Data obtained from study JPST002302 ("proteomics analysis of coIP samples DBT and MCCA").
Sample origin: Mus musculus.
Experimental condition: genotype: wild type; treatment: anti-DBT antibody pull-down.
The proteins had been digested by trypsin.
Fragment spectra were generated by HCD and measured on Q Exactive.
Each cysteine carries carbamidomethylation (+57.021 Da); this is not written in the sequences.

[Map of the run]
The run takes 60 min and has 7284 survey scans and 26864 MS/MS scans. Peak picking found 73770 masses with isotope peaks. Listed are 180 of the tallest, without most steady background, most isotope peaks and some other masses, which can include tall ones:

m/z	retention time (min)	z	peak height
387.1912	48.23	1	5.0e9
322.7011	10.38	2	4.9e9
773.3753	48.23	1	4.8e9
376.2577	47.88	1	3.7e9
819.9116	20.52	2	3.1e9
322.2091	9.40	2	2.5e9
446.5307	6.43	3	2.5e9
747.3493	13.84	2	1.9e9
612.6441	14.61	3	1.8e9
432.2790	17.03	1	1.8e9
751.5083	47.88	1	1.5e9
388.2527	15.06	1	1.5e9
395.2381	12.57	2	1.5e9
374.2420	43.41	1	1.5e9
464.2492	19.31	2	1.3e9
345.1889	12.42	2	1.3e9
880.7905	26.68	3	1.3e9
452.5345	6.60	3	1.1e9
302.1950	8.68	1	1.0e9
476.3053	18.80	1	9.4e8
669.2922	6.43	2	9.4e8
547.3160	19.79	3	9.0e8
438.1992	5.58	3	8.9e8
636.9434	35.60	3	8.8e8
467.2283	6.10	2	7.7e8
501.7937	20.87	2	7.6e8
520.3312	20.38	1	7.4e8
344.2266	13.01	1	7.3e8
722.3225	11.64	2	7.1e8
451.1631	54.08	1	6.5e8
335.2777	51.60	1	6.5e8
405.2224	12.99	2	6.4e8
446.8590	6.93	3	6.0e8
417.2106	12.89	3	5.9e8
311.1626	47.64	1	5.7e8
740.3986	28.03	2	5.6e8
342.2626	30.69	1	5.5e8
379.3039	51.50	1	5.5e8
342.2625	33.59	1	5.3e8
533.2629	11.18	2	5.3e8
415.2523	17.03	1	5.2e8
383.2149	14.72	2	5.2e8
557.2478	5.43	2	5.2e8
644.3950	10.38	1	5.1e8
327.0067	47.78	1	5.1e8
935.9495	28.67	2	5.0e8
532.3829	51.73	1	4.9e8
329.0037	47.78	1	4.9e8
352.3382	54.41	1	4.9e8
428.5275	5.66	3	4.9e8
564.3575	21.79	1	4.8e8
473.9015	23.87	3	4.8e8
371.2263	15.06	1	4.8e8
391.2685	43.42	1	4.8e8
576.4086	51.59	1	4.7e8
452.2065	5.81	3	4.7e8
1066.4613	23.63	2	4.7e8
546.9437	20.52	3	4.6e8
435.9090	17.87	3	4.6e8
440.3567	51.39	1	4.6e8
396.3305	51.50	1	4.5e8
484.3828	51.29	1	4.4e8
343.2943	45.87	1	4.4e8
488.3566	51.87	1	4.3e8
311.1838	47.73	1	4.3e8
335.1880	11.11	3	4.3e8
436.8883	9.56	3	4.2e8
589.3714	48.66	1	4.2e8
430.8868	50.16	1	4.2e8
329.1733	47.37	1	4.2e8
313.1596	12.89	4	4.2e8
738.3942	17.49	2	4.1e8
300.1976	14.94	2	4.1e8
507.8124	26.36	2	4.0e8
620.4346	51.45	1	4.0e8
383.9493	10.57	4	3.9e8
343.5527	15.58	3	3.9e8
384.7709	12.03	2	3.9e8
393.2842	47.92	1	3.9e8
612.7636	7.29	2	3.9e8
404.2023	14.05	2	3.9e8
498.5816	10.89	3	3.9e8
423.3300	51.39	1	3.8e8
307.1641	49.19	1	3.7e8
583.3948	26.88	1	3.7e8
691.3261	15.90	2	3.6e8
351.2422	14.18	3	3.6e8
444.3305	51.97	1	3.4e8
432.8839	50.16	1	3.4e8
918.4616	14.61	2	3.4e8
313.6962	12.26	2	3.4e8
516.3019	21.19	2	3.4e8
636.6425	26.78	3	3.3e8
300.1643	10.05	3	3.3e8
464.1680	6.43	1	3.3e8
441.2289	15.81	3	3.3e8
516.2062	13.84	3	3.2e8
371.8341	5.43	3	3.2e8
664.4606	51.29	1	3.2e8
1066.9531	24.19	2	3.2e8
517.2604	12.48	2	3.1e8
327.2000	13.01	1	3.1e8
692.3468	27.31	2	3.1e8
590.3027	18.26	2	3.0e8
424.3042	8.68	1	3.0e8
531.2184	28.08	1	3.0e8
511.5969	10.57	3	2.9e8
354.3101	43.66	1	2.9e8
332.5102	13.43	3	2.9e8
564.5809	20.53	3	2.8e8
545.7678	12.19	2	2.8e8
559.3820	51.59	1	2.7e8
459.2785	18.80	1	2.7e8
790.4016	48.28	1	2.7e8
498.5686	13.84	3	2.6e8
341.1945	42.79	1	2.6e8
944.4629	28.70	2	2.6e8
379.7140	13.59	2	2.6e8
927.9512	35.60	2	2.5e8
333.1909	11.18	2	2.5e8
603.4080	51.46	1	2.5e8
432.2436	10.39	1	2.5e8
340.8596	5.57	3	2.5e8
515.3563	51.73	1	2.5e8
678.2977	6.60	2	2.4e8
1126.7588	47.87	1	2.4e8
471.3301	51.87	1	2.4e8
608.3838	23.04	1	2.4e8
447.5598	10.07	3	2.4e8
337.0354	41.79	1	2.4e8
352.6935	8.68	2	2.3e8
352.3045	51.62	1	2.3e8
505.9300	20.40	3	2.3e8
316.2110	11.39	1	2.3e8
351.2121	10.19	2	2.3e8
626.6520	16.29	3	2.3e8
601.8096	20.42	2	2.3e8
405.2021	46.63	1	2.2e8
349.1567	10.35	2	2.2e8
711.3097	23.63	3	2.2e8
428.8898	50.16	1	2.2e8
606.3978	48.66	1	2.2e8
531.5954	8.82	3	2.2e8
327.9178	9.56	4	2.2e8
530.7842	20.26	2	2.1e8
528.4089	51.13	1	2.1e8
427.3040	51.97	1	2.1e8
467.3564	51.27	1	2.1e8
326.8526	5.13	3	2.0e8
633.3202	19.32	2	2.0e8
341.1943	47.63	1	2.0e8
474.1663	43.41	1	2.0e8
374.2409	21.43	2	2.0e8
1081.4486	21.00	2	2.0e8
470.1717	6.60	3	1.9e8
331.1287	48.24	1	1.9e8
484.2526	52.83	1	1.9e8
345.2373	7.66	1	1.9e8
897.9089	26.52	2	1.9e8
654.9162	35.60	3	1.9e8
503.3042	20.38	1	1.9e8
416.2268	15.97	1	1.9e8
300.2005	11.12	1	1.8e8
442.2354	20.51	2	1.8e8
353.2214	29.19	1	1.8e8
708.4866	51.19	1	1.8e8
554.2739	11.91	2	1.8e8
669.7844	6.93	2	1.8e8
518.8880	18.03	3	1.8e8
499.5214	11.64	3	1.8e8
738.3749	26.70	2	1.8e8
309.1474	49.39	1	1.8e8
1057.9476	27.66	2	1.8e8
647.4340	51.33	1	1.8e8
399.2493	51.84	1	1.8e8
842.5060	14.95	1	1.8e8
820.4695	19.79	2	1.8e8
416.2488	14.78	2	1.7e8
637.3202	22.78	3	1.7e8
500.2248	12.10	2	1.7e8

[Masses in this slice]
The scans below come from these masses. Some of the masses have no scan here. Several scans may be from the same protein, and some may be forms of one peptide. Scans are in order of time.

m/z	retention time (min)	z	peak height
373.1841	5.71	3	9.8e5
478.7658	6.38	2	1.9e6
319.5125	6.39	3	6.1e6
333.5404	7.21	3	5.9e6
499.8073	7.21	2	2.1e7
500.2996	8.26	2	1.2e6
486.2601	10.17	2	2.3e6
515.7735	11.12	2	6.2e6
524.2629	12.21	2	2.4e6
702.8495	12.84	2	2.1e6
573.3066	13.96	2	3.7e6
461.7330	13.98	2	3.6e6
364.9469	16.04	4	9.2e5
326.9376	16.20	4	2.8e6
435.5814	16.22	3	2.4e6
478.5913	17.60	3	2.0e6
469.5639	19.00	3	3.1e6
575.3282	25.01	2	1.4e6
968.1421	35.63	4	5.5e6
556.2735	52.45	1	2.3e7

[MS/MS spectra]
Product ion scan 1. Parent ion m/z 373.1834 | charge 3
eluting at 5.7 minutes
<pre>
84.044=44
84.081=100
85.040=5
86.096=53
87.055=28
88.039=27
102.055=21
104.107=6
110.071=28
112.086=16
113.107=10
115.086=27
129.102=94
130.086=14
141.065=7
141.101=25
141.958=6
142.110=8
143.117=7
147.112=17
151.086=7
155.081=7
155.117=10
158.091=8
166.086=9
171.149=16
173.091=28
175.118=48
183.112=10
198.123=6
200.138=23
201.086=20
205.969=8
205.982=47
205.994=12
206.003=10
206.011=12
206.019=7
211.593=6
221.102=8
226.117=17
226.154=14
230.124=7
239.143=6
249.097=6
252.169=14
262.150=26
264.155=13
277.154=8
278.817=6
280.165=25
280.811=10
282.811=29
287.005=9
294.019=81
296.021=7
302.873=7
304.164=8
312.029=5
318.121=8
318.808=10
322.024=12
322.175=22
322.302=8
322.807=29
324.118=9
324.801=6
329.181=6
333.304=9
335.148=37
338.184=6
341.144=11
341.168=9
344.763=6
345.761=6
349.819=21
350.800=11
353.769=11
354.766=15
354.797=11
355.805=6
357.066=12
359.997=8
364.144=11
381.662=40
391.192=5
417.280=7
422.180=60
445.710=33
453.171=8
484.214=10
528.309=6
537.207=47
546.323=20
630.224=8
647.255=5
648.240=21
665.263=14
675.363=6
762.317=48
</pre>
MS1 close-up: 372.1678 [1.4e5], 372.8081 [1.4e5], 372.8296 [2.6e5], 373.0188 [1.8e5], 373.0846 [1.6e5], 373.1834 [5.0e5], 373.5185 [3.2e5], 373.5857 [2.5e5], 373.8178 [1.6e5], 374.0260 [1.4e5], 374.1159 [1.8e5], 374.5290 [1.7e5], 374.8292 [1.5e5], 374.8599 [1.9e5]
Peptide call: NLKPQDSCR, very high
Marked peaks:
| m/z | ion |
|---|---|
| 84.044 | Imm-Q-17 |
| 84.081 | Imm-K-17 |
| 86.096 | Imm-L/I |
| 87.055 | a1 |
| 88.039 | Imm-D |
| 112.086 | Imm-R-17 |
| 158.091 | y1-17 |
| 175.118 | y1 |
| 200.138 | a2 |
| 211.593 | y3(2+) |
| 318.121 | y2-17 |
| 335.148 | y2 |
| 341.144 | internal PQD |
| 381.662 | y6(2+) |
| 422.180 | y3 |
| 445.710 | y7(2+) |
| 537.207 | y4 |
| 647.255 | y5-18 |
| 648.240 | y5-17 |
| 665.263 | y5 |
| 762.317 | y6 |

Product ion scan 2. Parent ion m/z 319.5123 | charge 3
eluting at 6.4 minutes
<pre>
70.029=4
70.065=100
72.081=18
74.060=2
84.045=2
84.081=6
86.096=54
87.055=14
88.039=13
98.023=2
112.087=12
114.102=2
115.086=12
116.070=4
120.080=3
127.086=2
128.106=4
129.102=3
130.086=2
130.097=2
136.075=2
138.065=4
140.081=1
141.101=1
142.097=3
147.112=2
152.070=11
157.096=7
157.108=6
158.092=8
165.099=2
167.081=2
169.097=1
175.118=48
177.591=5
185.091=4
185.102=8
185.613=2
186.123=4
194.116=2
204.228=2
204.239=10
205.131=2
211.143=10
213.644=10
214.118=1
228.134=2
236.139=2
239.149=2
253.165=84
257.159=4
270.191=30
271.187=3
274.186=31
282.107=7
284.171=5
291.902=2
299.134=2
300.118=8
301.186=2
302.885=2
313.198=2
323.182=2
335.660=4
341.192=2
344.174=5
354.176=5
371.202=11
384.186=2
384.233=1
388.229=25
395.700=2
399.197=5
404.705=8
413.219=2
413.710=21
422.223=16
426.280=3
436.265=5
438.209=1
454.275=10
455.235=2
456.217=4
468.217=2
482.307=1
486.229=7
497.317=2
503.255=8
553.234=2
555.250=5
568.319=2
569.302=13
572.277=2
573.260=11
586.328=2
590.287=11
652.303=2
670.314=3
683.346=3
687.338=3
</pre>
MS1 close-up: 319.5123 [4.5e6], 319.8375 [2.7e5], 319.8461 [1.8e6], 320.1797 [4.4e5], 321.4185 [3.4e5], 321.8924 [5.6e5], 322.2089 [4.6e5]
Peptide call: LRPSDNVR, very high
Marked peaks:
| m/z | ion |
|---|---|
| 70.065 | Imm-P |
| 72.081 | Imm-V |
| 86.096 | Imm-L/I |
| 87.055 | Imm-N |
| 88.039 | Imm-D |
| 112.087 | Imm-R-17 |
| 127.086 | b2-17(2+) |
| 157.096 | internal PS-28 |
| 157.108 | y1-18 |
| 158.092 | y1-17 |
| 167.081 | internal PS-18 |
| 175.118 | y1 |
| 185.091 | internal PS |
| 186.123 | internal NV-28 |
| 214.118 | internal NV |
| 253.165 | b2-17 |
| 257.159 | y2-17 |
| 270.191 | b2 |
| 274.186 | y2 |
| 282.107 | internal PSD-18 |
| 300.118 | internal PSD |
| 323.182 | internal RPS-18 |
| 335.660 | y6-17(2+) |
| 341.192 | internal RPS |
| 344.174 | y6(2+) |
| 371.202 | y3-17 |
| 388.229 | y3 |
| 413.219 | y7-18(2+) |
| 413.710 | y7-17(2+) |
| 422.223 | y7(2+) |
| 426.280 | a4 |
| 436.265 | b4-18 |
| 454.275 | b4 |
| 456.217 | internal RPSD |
| 486.229 | y4-17 |
| 503.255 | y4 |
| 569.302 | b5 |
| 572.277 | y5-18 |
| 573.260 | y5-17 |
| 590.287 | y5 |
| 670.314 | y6-17 |
| 683.346 | b6 |
| 687.338 | y6 |

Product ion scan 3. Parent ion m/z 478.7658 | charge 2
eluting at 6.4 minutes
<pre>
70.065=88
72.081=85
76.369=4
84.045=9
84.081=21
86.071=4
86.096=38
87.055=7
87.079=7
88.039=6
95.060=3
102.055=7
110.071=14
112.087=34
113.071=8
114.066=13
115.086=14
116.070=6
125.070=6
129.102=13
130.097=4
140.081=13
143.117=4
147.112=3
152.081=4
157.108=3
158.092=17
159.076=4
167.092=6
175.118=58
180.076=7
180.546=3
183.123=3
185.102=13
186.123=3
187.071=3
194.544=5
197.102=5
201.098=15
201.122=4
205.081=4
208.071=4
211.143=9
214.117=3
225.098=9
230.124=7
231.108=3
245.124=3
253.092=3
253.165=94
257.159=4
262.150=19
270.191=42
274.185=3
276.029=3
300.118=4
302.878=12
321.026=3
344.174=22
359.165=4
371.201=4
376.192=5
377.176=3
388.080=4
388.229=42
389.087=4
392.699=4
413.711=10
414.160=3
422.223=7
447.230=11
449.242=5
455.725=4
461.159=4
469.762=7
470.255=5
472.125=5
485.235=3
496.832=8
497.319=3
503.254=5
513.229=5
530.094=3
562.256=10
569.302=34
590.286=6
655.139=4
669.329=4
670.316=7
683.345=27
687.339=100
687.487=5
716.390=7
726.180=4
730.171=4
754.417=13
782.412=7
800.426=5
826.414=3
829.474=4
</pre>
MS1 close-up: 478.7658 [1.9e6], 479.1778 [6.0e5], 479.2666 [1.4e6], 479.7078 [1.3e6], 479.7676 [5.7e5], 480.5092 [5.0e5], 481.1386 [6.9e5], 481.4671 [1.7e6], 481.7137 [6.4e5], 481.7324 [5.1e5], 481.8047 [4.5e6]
The same neutral mass as scan 2, in a different charge state and at about the same time. Recurring here: scan 2's y1, y2, y3, y4, y5, y6, y6(2+) and y7(2+).
Peptide call: LRPSDNVR, very high
Marked peaks:
| m/z | ion |
|---|---|
| 70.065 | Imm-P |
| 72.081 | Imm-V |
| 86.096 | Imm-L/I |
| 87.055 | Imm-N |
| 88.039 | Imm-D |
| 112.087 | Imm-R-17 |
| 157.108 | y1-18 |
| 158.092 | y1-17 |
| 175.118 | y1 |
| 186.123 | internal NV-28 |
| 214.117 | internal NV |
| 253.165 | b2-17 |
| 257.159 | y2-17 |
| 270.191 | b2 |
| 274.185 | y2 |
| 300.118 | internal PSD |
| 344.174 | y6(2+) |
| 371.201 | y3-17 |
| 388.229 | y3 |
| 413.711 | y7-17(2+) |
| 414.160 | internal PSDN |
| 422.223 | y7(2+) |
| 469.762 | precursor-18(2+) |
| 470.255 | precursor-17(2+) |
| 503.254 | y4 |
| 513.229 | internal PSDNV |
| 569.302 | b5 |
| 590.286 | y5 |
| 669.329 | y6-18 |
| 670.316 | y6-17 |
| 683.345 | b6 |
| 687.339 | y6 |
| 754.417 | a7 |
| 782.412 | b7 |
| 826.414 | y7-17 |

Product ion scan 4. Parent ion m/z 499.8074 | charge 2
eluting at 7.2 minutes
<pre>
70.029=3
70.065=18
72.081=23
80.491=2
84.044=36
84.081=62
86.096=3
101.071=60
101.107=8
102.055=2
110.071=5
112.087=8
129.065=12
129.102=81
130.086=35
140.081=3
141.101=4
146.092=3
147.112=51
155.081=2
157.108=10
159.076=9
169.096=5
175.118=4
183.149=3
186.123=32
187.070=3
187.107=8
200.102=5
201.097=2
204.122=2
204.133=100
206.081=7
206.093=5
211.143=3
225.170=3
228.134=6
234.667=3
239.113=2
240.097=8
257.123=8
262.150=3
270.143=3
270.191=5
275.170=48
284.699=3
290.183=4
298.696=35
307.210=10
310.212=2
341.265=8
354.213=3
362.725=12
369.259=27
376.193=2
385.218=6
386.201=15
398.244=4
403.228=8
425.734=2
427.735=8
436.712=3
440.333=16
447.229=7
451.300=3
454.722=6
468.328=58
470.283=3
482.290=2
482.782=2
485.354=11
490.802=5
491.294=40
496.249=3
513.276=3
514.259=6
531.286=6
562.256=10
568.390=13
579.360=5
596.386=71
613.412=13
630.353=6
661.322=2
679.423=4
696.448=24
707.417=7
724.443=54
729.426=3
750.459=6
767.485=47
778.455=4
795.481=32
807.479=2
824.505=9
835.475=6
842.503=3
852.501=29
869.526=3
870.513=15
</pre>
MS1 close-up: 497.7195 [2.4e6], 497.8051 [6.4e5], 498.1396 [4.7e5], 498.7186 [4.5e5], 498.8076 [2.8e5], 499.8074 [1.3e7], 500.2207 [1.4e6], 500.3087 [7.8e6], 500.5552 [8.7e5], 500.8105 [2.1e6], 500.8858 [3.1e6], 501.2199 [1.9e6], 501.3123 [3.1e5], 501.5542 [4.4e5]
Peptide call: RLVVQQAGK, very high
Marked peaks:
| m/z | ion |
|---|---|
| 72.081 | Imm-V |
| 84.044 | Imm-Q-17 |
| 84.081 | Imm-K-17 |
| 86.096 | Imm-L/I |
| 101.071 | Imm-Q |
| 101.107 | Imm-K |
| 112.087 | Imm-R-17 |
| 129.065 | internal AG |
| 129.102 | y1-18 |
| 130.086 | y1-17 |
| 147.112 | y1 |
| 186.123 | y2-18 |
| 187.107 | y2-17 |
| 200.102 | internal QA |
| 204.133 | y2 |
| 228.134 | internal VQ |
| 234.667 | b4(2+) |
| 257.123 | internal QQ |
| 270.191 | b2 |
| 275.170 | y3 |
| 290.183 | b5-17(2+) |
| 298.696 | b5(2+) |
| 341.265 | a3 |
| 354.213 | b6-17(2+) |
| 362.725 | b6(2+) |
| 369.259 | b3 |
| 385.218 | y4-18 |
| 386.201 | y4-17 |
| 398.244 | b7(2+) |
| 403.228 | y4 |
| 440.333 | a4 |
| 451.300 | b4-17 |
| 468.328 | b4 |
| 490.802 | precursor-18(2+) |
| 491.294 | precursor-17(2+) |
| 514.259 | y5-17 |
| 531.286 | y5 |
| 568.390 | a5 |
| 579.360 | b5-17 |
| 596.386 | b5 |
| 630.353 | y6 |
| 696.448 | a6 |
| 707.417 | b6-17 |
| 724.443 | b6 |
| 729.426 | y7 |
| 767.485 | a7 |
| 778.455 | b7-17 |
| 795.481 | b7 |
| 824.505 | a8 |
| 835.475 | b8-17 |
| 842.503 | y8 |
| 852.501 | b8 |

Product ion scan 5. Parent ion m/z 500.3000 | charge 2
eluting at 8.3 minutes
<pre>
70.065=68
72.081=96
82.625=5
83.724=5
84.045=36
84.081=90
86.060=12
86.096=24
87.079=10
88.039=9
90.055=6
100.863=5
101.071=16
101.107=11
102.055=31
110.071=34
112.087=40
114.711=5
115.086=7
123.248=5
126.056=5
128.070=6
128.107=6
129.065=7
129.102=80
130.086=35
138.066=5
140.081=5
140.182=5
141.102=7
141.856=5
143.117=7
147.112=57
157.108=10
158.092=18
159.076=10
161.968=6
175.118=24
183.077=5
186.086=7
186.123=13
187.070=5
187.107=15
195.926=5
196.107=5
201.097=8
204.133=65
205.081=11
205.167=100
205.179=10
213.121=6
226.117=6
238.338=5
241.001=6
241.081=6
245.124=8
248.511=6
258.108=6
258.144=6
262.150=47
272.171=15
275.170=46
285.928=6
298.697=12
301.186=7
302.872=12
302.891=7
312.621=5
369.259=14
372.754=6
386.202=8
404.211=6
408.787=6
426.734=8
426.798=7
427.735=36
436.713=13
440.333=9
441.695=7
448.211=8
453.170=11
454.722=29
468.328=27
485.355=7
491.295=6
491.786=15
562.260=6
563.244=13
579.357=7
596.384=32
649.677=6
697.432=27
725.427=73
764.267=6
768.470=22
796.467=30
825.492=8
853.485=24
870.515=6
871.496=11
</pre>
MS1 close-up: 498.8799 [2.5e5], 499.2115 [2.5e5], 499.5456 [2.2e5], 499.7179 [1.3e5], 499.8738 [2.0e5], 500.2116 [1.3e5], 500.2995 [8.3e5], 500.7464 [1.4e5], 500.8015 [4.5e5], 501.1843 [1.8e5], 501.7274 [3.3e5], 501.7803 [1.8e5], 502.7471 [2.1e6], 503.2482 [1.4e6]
Relative to scan 4, this peptide measures about 0.99 Da heavier. Recurring here: that scan's b3, b4, b5, b5(2+), y1, y2 and y3. Moved by the same mass: scan 4's b6 to 725.427, b7 to 796.467, b8 to 853.485, y4 to 404.211.
Peptide call: RLVVQQ[+0.9840]AGK, very high
Marked peaks:
| m/z | ion |
|---|---|
| 72.081 | Imm-V |
| 84.045 | Imm-Q-17 |
| 84.081 | Imm-K-17 |
| 86.096 | Imm-L/I |
| 101.071 | Imm-Q |
| 101.107 | Imm-K |
| 112.087 | Imm-R-17 |
| 129.102 | y1-18 |
| 130.086 | y1-17 |
| 147.112 | y1 |
| 186.123 | y2-18 |
| 187.107 | y2-17 |
| 204.133 | y2 |
| 258.108 | internal Q[+0.9840]AG |
| 258.144 | y3-17 |
| 275.170 | y3 |
| 298.697 | b5(2+) |
| 369.259 | b3 |
| 386.202 | y4-18 |
| 404.211 | y4 |
| 440.333 | a4 |
| 468.328 | b4 |
| 491.295 | precursor-18(2+) |
| 491.786 | precursor-17(2+) |
| 579.357 | b5-17 |
| 596.384 | b5 |
| 697.432 | a6 |
| 725.427 | b6 |
| 768.470 | a7 |
| 796.467 | b7 |
| 825.492 | a8 |
| 853.485 | b8 |

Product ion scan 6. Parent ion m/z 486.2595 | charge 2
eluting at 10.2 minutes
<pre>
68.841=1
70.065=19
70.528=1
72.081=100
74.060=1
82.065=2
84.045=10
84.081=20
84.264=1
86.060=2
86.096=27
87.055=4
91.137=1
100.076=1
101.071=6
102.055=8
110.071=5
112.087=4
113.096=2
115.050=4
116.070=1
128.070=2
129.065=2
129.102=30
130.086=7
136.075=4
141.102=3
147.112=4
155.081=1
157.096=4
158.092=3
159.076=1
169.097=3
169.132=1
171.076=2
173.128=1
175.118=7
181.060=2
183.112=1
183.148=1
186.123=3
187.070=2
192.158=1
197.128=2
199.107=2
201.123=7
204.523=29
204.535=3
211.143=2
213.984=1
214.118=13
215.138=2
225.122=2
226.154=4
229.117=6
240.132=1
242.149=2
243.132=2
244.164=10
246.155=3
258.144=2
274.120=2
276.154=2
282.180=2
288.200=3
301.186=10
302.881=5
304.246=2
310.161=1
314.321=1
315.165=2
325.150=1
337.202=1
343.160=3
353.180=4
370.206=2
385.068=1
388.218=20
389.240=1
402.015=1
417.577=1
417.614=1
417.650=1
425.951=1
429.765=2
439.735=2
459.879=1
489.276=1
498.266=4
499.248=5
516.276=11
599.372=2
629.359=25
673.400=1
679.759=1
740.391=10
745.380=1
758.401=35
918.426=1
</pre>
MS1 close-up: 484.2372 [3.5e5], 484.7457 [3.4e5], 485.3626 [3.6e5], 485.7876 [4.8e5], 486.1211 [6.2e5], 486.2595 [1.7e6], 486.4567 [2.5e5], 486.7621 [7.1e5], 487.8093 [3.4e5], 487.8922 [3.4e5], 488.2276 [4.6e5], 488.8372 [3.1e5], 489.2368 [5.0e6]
Peptide call: GGVELQSGPK, very high
Marked peaks:
| m/z | ion |
|---|---|
| 70.065 | Imm-P |
| 72.081 | Imm-V |
| 84.045 | Imm-E-18 |
| 84.081 | Imm-K-17 |
| 86.096 | Imm-L/I |
| 87.055 | a2 |
| 101.071 | Imm-Q |
| 102.055 | Imm-E |
| 115.050 | b2 |
| 129.102 | y1-18 |
| 130.086 | y1-17 |
| 147.112 | y1 |
| 155.081 | internal GP |
| 157.096 | internal GV |
| 186.123 | a3 |
| 201.123 | internal VE-28 |
| 214.118 | b3 |
| 215.138 | internal EL-28 |
| 225.122 | internal EL-18 |
| 226.154 | y2-18 |
| 229.117 | internal VE |
| 242.149 | internal LQ |
| 243.132 | internal EL |
| 244.164 | y2 |
| 301.186 | y3 |
| 315.165 | a4 |
| 325.150 | b4-18 |
| 343.160 | b4 |
| 370.206 | y4-18 |
| 388.218 | y4 |
| 498.266 | y5-18 |
| 499.248 | y5-17 |
| 516.276 | y5 |
| 629.359 | y6 |
| 740.391 | y7-18 |
| 758.401 | y7 |

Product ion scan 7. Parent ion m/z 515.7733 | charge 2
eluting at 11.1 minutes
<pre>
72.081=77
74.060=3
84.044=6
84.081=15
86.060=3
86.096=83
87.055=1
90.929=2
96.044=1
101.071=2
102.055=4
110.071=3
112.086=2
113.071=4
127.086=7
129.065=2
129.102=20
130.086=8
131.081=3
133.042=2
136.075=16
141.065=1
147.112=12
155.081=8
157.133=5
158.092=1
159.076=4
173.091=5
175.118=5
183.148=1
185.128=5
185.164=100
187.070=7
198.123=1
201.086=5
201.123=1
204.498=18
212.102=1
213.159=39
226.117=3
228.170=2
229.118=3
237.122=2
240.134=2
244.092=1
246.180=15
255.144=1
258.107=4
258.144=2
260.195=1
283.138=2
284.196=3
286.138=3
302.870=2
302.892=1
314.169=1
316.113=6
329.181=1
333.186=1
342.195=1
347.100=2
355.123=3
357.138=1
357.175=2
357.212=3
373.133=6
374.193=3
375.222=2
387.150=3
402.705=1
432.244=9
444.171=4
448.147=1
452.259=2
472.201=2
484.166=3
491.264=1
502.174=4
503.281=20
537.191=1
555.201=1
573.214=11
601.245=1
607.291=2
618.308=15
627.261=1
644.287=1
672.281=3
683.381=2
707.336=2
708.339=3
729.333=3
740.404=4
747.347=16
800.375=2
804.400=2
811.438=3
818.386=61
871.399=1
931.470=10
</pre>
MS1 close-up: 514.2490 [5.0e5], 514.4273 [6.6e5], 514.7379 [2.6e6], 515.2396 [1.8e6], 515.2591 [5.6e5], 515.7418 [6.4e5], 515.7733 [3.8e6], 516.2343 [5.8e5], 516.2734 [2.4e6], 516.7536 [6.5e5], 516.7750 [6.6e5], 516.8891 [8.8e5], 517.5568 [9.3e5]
Peptide call: VLAEDAGEVK, very high
Marked peaks:
| m/z | ion |
|---|---|
| 72.081 | Imm-V |
| 84.044 | Imm-E-18 |
| 84.081 | Imm-K-17 |
| 86.096 | Imm-L/I |
| 101.071 | internal AG-28 |
| 102.055 | Imm-E |
| 129.065 | internal AG |
| 129.102 | y1-18 |
| 130.086 | y1-17 |
| 147.112 | y1 |
| 157.133 | internal LA-28 |
| 159.076 | internal DA-28 |
| 173.091 | internal AE-28 |
| 185.128 | internal LA |
| 185.164 | a2 |
| 187.070 | internal DA |
| 201.086 | internal AE |
| 201.123 | internal EV-28 |
| 213.159 | b2 |
| 228.170 | y2-18 |
| 229.118 | internal EV |
| 244.092 | internal DAG |
| 246.180 | y2 |
| 258.107 | internal AGE |
| 284.196 | b3 |
| 286.138 | internal GEV |
| 314.169 | internal LAE |
| 316.113 | internal AED |
| 357.175 | internal AGEV |
| 357.212 | y3-18 |
| 373.133 | internal EDAG |
| 375.222 | y3 |
| 387.150 | internal AEDA |
| 432.244 | y4 |
| 503.281 | y5 |
| 618.308 | y6 |
| 729.333 | y7-18 |
| 747.347 | y7 |
| 800.375 | y8-18 |
| 818.386 | y8 |
| 931.470 | y9 |

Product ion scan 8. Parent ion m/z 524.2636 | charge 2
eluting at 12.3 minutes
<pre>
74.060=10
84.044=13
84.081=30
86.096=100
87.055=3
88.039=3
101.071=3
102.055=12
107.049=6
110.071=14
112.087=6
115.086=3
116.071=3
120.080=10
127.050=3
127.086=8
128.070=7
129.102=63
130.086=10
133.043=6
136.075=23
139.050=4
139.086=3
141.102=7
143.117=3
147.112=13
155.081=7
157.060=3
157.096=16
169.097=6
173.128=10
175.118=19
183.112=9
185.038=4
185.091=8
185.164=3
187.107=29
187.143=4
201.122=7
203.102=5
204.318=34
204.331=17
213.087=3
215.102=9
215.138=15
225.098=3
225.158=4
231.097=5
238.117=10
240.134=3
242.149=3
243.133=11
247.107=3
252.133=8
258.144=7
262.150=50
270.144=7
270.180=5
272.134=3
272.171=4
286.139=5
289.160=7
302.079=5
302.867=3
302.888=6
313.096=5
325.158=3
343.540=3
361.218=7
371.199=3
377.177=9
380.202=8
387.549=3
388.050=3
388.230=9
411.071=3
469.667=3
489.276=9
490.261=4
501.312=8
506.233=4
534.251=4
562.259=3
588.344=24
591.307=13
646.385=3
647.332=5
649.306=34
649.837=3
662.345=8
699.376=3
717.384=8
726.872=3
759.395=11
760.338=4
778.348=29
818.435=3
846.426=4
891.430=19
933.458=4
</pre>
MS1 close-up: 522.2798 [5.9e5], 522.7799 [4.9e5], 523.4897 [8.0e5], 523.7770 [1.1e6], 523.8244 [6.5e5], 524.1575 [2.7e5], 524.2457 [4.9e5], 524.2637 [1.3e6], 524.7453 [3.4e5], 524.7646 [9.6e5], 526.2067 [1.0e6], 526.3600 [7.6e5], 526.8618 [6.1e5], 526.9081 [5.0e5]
Peptide call: GVLECQVSR, very high
Marked peaks:
| m/z | ion |
|---|---|
| 84.044 | Imm-E-18 |
| 86.096 | Imm-L/I |
| 101.071 | Imm-Q |
| 102.055 | Imm-E |
| 112.087 | Imm-R-17 |
| 129.102 | a2 |
| 133.043 | Imm-C(cam) |
| 139.086 | b2-18 |
| 157.096 | b2 |
| 175.118 | y1 |
| 262.150 | y2 |
| 270.180 | b3 |
| 325.158 | y5(2+) |
| 361.218 | y3 |
| 489.276 | y4 |
| 649.306 | y5 |
| 760.338 | y6-18 |
| 778.348 | y6 |
| 891.430 | y7 |

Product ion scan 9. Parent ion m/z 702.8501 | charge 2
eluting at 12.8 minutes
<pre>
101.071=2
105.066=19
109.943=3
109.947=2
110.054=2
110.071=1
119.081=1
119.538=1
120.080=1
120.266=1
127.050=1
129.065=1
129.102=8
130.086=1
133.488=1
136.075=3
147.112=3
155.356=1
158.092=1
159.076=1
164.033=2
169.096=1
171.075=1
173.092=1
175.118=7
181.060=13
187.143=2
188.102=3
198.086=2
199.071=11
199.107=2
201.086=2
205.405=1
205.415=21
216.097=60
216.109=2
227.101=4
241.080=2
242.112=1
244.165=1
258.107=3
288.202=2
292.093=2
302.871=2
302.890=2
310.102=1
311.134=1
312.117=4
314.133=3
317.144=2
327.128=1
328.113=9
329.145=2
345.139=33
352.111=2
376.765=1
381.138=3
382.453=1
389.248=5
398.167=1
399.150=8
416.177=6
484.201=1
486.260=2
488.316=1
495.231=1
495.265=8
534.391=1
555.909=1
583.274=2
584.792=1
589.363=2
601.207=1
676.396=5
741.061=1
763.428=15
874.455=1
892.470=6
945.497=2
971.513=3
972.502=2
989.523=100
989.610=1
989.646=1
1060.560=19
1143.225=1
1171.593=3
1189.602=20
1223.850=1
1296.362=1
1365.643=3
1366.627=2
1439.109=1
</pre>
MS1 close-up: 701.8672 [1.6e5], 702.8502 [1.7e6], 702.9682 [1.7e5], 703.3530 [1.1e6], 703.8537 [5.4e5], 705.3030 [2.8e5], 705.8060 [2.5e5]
Peptide call: SQEAPESSTVTLR, very high
Marked peaks:
| m/z | ion |
|---|---|
| 101.071 | Imm-Q |
| 158.092 | y1-17 |
| 169.096 | internal AP |
| 173.092 | internal EA-28 |
| 175.118 | y1 |
| 188.102 | a2 |
| 198.086 | b2-18 |
| 199.071 | b2-17 |
| 199.107 | internal PE-28 |
| 201.086 | internal EA |
| 216.097 | b2 |
| 227.101 | internal PE |
| 258.107 | internal QE |
| 288.202 | y2 |
| 311.134 | internal QEA-18 |
| 314.133 | internal PES |
| 317.144 | a3 |
| 327.128 | b3-18 |
| 328.113 | b3-17 |
| 329.145 | internal QEA |
| 345.139 | b3 |
| 389.248 | y3 |
| 398.167 | b4-18 |
| 399.150 | b4-17 |
| 416.177 | b4 |
| 486.260 | y9-18(2+) |
| 488.316 | y4 |
| 495.265 | y9(2+) |
| 589.363 | y5 |
| 676.396 | y6 |
| 763.428 | y7 |
| 874.455 | y8-18 |
| 892.470 | y8 |
| 971.513 | y9-18 |
| 972.502 | y9-17 |
| 989.523 | y9 |
| 1060.560 | y10 |
| 1171.593 | y11-18 |
| 1189.602 | y11 |

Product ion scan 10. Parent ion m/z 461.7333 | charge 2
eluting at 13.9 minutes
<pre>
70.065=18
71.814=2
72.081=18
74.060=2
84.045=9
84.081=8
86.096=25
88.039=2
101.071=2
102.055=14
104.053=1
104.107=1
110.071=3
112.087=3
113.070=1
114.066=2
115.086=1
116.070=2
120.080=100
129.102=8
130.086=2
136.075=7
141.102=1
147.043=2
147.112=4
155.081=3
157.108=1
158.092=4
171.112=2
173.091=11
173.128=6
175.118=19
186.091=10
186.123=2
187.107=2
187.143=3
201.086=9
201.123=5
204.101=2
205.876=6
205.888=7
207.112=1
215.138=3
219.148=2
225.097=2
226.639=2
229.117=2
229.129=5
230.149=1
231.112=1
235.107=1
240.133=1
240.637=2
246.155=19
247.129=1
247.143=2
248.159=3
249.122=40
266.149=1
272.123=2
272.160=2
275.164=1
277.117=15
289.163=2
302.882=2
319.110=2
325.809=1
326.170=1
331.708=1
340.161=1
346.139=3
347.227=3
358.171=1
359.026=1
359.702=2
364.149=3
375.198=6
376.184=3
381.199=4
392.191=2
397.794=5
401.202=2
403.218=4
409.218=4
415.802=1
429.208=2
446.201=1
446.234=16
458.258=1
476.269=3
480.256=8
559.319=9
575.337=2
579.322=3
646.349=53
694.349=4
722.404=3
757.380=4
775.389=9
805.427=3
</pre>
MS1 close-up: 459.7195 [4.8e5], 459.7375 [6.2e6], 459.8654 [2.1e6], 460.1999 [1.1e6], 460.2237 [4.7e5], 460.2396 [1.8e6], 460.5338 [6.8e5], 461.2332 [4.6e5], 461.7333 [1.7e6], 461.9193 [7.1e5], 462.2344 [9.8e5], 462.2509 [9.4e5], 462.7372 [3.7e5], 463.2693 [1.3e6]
Peptide call: FESLAEAR, very high
Marked peaks:
| m/z | ion |
|---|---|
| 84.045 | Imm-E-18 |
| 86.096 | Imm-L/I |
| 102.055 | Imm-E |
| 112.087 | Imm-R-17 |
| 120.080 | Imm-F |
| 157.108 | y1-18 |
| 158.092 | y1-17 |
| 173.091 | internal AE-28 |
| 173.128 | internal SL-28 |
| 175.118 | y1 |
| 201.086 | internal AE |
| 201.123 | internal SL |
| 229.129 | y2-17 |
| 246.155 | y2 |
| 249.122 | a2 |
| 272.123 | internal AEA |
| 272.160 | internal SLA |
| 277.117 | b2 |
| 346.139 | b3-18 |
| 358.171 | y3-17 |
| 364.149 | b3 |
| 375.198 | y3 |
| 401.202 | internal ESLA |
| 429.208 | y4-17 |
| 446.234 | y4 |
| 559.319 | y5 |
| 646.349 | y6 |
| 757.380 | y7-18 |
| 775.389 | y7 |

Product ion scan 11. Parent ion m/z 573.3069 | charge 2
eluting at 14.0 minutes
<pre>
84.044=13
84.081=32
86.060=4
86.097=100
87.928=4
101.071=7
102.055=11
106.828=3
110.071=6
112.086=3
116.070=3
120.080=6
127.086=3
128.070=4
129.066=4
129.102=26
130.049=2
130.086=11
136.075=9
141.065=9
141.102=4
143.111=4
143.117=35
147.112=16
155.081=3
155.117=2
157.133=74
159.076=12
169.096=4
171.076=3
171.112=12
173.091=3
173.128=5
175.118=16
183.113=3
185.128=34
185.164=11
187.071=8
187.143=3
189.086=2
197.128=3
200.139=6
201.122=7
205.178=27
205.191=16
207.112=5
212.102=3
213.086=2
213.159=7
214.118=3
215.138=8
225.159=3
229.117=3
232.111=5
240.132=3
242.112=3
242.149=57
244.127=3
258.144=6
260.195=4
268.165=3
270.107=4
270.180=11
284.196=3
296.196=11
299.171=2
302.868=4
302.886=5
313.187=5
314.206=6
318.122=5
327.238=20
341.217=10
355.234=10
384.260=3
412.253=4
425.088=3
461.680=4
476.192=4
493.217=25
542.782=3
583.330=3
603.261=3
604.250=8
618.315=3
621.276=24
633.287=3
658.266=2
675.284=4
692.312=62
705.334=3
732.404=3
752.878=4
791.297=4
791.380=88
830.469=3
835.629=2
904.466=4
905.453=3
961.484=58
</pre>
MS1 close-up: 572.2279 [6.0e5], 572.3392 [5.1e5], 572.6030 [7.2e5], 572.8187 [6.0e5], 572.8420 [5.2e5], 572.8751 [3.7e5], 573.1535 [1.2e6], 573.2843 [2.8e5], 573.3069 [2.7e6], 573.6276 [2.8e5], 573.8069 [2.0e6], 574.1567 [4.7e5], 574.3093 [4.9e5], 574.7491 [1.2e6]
Peptide call: AIGIVAQGTCR, very high
Marked peaks:
| m/z | ion |
|---|---|
| 84.044 | Imm-Q-17 |
| 86.097 | Imm-L/I |
| 101.071 | Imm-Q |
| 112.086 | Imm-R-17 |
| 141.065 | internal GT-18 |
| 143.117 | internal IG-28 |
| 157.133 | a2 |
| 159.076 | internal GT |
| 171.112 | internal IG |
| 175.118 | y1 |
| 185.128 | b2 |
| 185.164 | internal IV-28 |
| 213.159 | internal IV |
| 242.149 | b3 |
| 270.180 | internal GIV |
| 284.196 | internal IGI |
| 299.171 | internal VAQ |
| 318.122 | y2-17 |
| 327.238 | a4 |
| 341.217 | internal GIVA |
| 355.234 | b4 |
| 412.253 | internal IVAQ |
| 476.192 | y4-17 |
| 493.217 | y4 |
| 603.261 | y5-18 |
| 604.250 | y5-17 |
| 621.276 | y5 |
| 675.284 | y6-17 |
| 692.312 | y6 |
| 791.380 | y7 |
| 904.466 | y8 |
| 961.484 | y9 |

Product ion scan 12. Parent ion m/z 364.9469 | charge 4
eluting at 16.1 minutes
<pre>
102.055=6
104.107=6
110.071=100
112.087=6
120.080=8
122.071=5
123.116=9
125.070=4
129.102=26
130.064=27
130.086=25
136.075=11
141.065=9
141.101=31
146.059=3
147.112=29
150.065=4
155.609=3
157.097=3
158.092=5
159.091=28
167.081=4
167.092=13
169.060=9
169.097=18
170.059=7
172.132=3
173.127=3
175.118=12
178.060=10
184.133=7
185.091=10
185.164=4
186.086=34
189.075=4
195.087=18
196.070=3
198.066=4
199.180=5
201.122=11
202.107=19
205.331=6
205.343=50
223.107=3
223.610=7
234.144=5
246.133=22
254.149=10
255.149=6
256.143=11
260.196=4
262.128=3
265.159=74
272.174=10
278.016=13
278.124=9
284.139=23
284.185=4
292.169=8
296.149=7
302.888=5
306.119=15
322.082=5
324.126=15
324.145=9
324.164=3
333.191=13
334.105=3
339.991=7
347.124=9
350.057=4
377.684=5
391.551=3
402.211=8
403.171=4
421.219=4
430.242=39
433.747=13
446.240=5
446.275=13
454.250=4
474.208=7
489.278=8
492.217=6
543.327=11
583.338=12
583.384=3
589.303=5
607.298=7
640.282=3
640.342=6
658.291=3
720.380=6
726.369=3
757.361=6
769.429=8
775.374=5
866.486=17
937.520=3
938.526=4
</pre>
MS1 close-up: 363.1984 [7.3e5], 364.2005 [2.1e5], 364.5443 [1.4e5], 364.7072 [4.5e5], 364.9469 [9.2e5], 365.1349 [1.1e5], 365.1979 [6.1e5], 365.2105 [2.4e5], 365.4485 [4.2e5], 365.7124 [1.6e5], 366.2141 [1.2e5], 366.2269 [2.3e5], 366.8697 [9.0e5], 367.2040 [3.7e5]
Peptide call: VEGHPAPSVHWLK, very high
Marked peaks:
| m/z | ion |
|---|---|
| 102.055 | Imm-E |
| 110.071 | Imm-H |
| 129.102 | y1-18 |
| 130.086 | y1-17 |
| 147.112 | y1 |
| 159.091 | Imm-W |
| 201.122 | a2 |
| 260.196 | y2 |
| 292.169 | y4(2+) |
| 296.149 | b6(2+) |
| 324.164 | internal SVH |
| 333.191 | y5-17(2+) |
| 421.219 | internal PSVH |
| 433.747 | y7(2+) |
| 446.275 | y3 |
| 583.338 | y4 |
| 607.298 | internal PSVHW |
| 720.380 | internal PSVHWL |
| 757.361 | b8-18 |
| 769.429 | y6 |
| 775.374 | b8 |
| 866.486 | y7 |
| 937.520 | y8 |
| 938.526 | y8 13C |

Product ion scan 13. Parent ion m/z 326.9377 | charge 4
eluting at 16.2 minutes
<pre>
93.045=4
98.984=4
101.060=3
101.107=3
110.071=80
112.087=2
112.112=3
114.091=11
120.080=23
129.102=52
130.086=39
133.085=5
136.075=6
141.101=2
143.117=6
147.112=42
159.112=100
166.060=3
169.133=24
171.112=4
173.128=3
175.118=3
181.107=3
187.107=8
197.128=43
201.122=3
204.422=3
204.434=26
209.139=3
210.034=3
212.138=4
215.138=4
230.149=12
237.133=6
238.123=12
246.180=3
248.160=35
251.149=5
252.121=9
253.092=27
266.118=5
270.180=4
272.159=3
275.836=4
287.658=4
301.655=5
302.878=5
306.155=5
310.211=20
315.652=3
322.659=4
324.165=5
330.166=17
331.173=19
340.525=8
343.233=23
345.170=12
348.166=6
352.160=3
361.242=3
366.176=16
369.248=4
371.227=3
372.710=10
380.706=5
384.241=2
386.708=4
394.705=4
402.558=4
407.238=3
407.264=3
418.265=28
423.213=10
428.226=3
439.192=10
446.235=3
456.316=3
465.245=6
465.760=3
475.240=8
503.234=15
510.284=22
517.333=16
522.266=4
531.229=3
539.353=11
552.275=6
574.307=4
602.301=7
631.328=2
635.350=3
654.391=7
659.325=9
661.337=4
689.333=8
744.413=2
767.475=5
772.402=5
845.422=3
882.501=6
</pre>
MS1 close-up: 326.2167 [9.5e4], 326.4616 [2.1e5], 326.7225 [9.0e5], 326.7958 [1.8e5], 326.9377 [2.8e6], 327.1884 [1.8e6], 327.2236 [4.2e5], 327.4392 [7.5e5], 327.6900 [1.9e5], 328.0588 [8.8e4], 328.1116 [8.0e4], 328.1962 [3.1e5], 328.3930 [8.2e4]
Peptide call: VSVHDLHVGITK, very high
Marked peaks:
| m/z | ion |
|---|---|
| 101.107 | Imm-K |
| 110.071 | Imm-H |
| 129.102 | y1-18 |
| 130.086 | y1-17 |
| 143.117 | internal GI-28 |
| 147.112 | y1 |
| 159.112 | a2 |
| 171.112 | internal GI |
| 187.107 | b2 |
| 197.128 | internal IT-18 |
| 201.122 | y4-17(2+) |
| 209.139 | internal VH-28 |
| 215.138 | internal IT |
| 230.149 | y2-18 |
| 237.133 | internal VH |
| 248.160 | y2 |
| 251.149 | internal LH |
| 253.092 | internal HD |
| 270.180 | internal VGI |
| 272.159 | internal GIT |
| 306.155 | internal SVH-18 |
| 324.165 | internal SVH |
| 340.525 | y9(3+) |
| 343.233 | y3-18 |
| 352.160 | internal VHD |
| 361.242 | y3 |
| 366.176 | internal HDL |
| 371.227 | internal VGIT |
| 384.241 | y7(2+) |
| 394.705 | b7(2+) |
| 402.558 | y11(3+) |
| 407.238 | internal LHVG |
| 418.265 | y4 |
| 439.192 | internal SVHD |
| 465.245 | internal VHDL |
| 503.234 | internal HDLH |
| 510.284 | y9(2+) |
| 517.333 | y5 |
| 654.391 | y6 |
| 767.475 | y7 |
| 882.501 | y8 |

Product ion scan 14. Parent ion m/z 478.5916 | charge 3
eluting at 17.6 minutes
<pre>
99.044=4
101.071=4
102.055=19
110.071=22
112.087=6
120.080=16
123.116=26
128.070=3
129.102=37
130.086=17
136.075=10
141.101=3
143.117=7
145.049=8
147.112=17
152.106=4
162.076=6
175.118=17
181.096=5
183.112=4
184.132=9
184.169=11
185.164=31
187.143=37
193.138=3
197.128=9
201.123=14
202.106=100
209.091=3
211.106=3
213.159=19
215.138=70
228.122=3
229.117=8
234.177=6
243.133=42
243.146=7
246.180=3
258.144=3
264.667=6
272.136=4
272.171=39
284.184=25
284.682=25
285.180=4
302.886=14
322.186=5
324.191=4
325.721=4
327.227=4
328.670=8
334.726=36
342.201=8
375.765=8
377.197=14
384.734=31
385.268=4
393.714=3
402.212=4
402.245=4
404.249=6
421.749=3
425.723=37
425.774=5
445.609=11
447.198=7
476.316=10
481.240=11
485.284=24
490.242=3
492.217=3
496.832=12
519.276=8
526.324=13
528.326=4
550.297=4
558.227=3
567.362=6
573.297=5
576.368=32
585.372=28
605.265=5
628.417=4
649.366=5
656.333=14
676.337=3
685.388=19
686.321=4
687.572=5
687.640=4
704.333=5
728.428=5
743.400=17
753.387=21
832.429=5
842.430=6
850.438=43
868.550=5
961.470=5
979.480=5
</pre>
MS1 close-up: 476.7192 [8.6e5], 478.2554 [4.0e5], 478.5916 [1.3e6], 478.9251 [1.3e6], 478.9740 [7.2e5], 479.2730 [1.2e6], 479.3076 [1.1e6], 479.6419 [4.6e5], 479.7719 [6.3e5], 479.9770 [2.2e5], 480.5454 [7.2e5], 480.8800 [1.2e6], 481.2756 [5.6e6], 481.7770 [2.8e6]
Peptide call: LEVLEPPHDASVK, very high
Marked peaks:
| m/z | ion |
|---|---|
| 102.055 | Imm-E |
| 110.071 | Imm-H |
| 129.102 | y1-18 |
| 130.086 | y1-17 |
| 147.112 | y1 |
| 215.138 | a2 |
| 243.133 | b2 |
| 246.180 | y2 |
| 258.144 | internal ASV |
| 324.191 | b3-18 |
| 328.670 | y6(2+) |
| 342.201 | b3 |
| 377.197 | y7(2+) |
| 404.249 | y4 |
| 425.723 | y8(2+) |
| 447.198 | internal PPHD |
| 481.240 | y9-18(2+) |
| 490.242 | y9(2+) |
| 519.276 | y5 |
| 605.265 | internal PPHDAS |
| 656.333 | y6 |
| 753.387 | y7 |
| 832.429 | y8-18 |
| 850.438 | y8 |
| 961.470 | y9-18 |
| 979.480 | y9 |

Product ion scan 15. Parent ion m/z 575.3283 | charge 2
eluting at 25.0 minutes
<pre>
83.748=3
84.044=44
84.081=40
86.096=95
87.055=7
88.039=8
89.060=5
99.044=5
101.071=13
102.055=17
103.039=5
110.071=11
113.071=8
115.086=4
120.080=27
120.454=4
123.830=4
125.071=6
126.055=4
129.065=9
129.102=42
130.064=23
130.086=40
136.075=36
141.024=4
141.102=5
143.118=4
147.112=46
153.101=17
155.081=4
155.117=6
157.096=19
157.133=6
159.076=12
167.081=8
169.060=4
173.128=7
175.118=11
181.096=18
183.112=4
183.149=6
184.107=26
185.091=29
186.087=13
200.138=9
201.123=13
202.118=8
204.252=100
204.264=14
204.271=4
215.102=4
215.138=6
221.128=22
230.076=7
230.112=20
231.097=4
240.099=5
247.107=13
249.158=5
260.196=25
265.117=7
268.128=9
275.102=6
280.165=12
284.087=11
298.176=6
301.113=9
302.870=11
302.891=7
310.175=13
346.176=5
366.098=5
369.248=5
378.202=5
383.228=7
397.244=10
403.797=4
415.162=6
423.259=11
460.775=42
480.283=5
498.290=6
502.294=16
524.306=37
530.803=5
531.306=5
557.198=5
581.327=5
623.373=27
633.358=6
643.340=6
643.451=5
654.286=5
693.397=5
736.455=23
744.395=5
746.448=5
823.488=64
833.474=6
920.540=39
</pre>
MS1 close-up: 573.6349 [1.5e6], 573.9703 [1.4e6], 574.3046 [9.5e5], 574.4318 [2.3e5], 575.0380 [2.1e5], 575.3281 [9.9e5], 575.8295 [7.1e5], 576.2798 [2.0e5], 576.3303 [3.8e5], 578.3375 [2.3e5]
Peptide call: AGTPSLVTYLK, very high
Marked peaks:
| m/z | ion |
|---|---|
| 84.081 | Imm-K-17 |
| 86.096 | Imm-L/I |
| 101.071 | a2 |
| 129.065 | b2 |
| 129.102 | y1-18 |
| 130.086 | y1-17 |
| 136.075 | Imm-Y |
| 147.112 | y1 |
| 202.118 | a3 |
| 230.112 | b3 |
| 260.196 | y2 |
| 280.165 | internal PSL-18 |
| 298.176 | internal PSL |
| 378.202 | internal TYL |
| 397.244 | internal PSLV |
| 423.259 | y3 |
| 460.775 | y8(2+) |
| 498.290 | internal PSLVT |
| 502.294 | y9-18(2+) |
| 524.306 | y4 |
| 530.803 | y10-18(2+) |
| 531.306 | y10-18(2+) 13C |
| 623.373 | y5 |
| 736.455 | y6 |
| 823.488 | y7 |
| 920.540 | y8 |

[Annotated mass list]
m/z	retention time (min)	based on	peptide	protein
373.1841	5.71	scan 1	NLKPQDSCR	Obscn
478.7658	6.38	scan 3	LRPSDNVR	a variant or close relative of Obscn
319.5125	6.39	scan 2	LRPSDNVR	a variant or close relative of Obscn
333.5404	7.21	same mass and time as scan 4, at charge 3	RLVVQQAGK	Obscn
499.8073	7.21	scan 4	RLVVQQAGK	Obscn
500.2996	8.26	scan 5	RLVVQQ[+0.9840]AGK	Obscn
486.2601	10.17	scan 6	GGVELQSGPK	Obscn
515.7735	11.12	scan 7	VLAEDAGEVK	Obscn
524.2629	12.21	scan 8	GVLECQVSR	Obscn
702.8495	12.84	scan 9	SQEAPESSTVTLR	Obscn
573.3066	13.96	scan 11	AIGIVAQGTCR	Obscn
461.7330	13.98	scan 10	FESLAEAR	Obscn
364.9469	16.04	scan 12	VEGHPAPSVHWLK	Obscn
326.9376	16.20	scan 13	VSVHDLHVGITK	Obscn
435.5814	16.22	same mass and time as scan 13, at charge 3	VSVHDLHVGITK	Obscn
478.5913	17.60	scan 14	LEVLEPPHDASVK	Obscn
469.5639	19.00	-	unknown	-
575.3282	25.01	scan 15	AGTPSLVTYLK	Obscn
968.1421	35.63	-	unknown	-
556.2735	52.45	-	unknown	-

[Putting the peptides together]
- Scans 1, 2, 3, 4, 5, 6, 7, 8, 9, 10, 11, 12, 13, 14 and 15: 13 peptides of Obscurin (Obscn, A2AAJ9) or of its close relatives.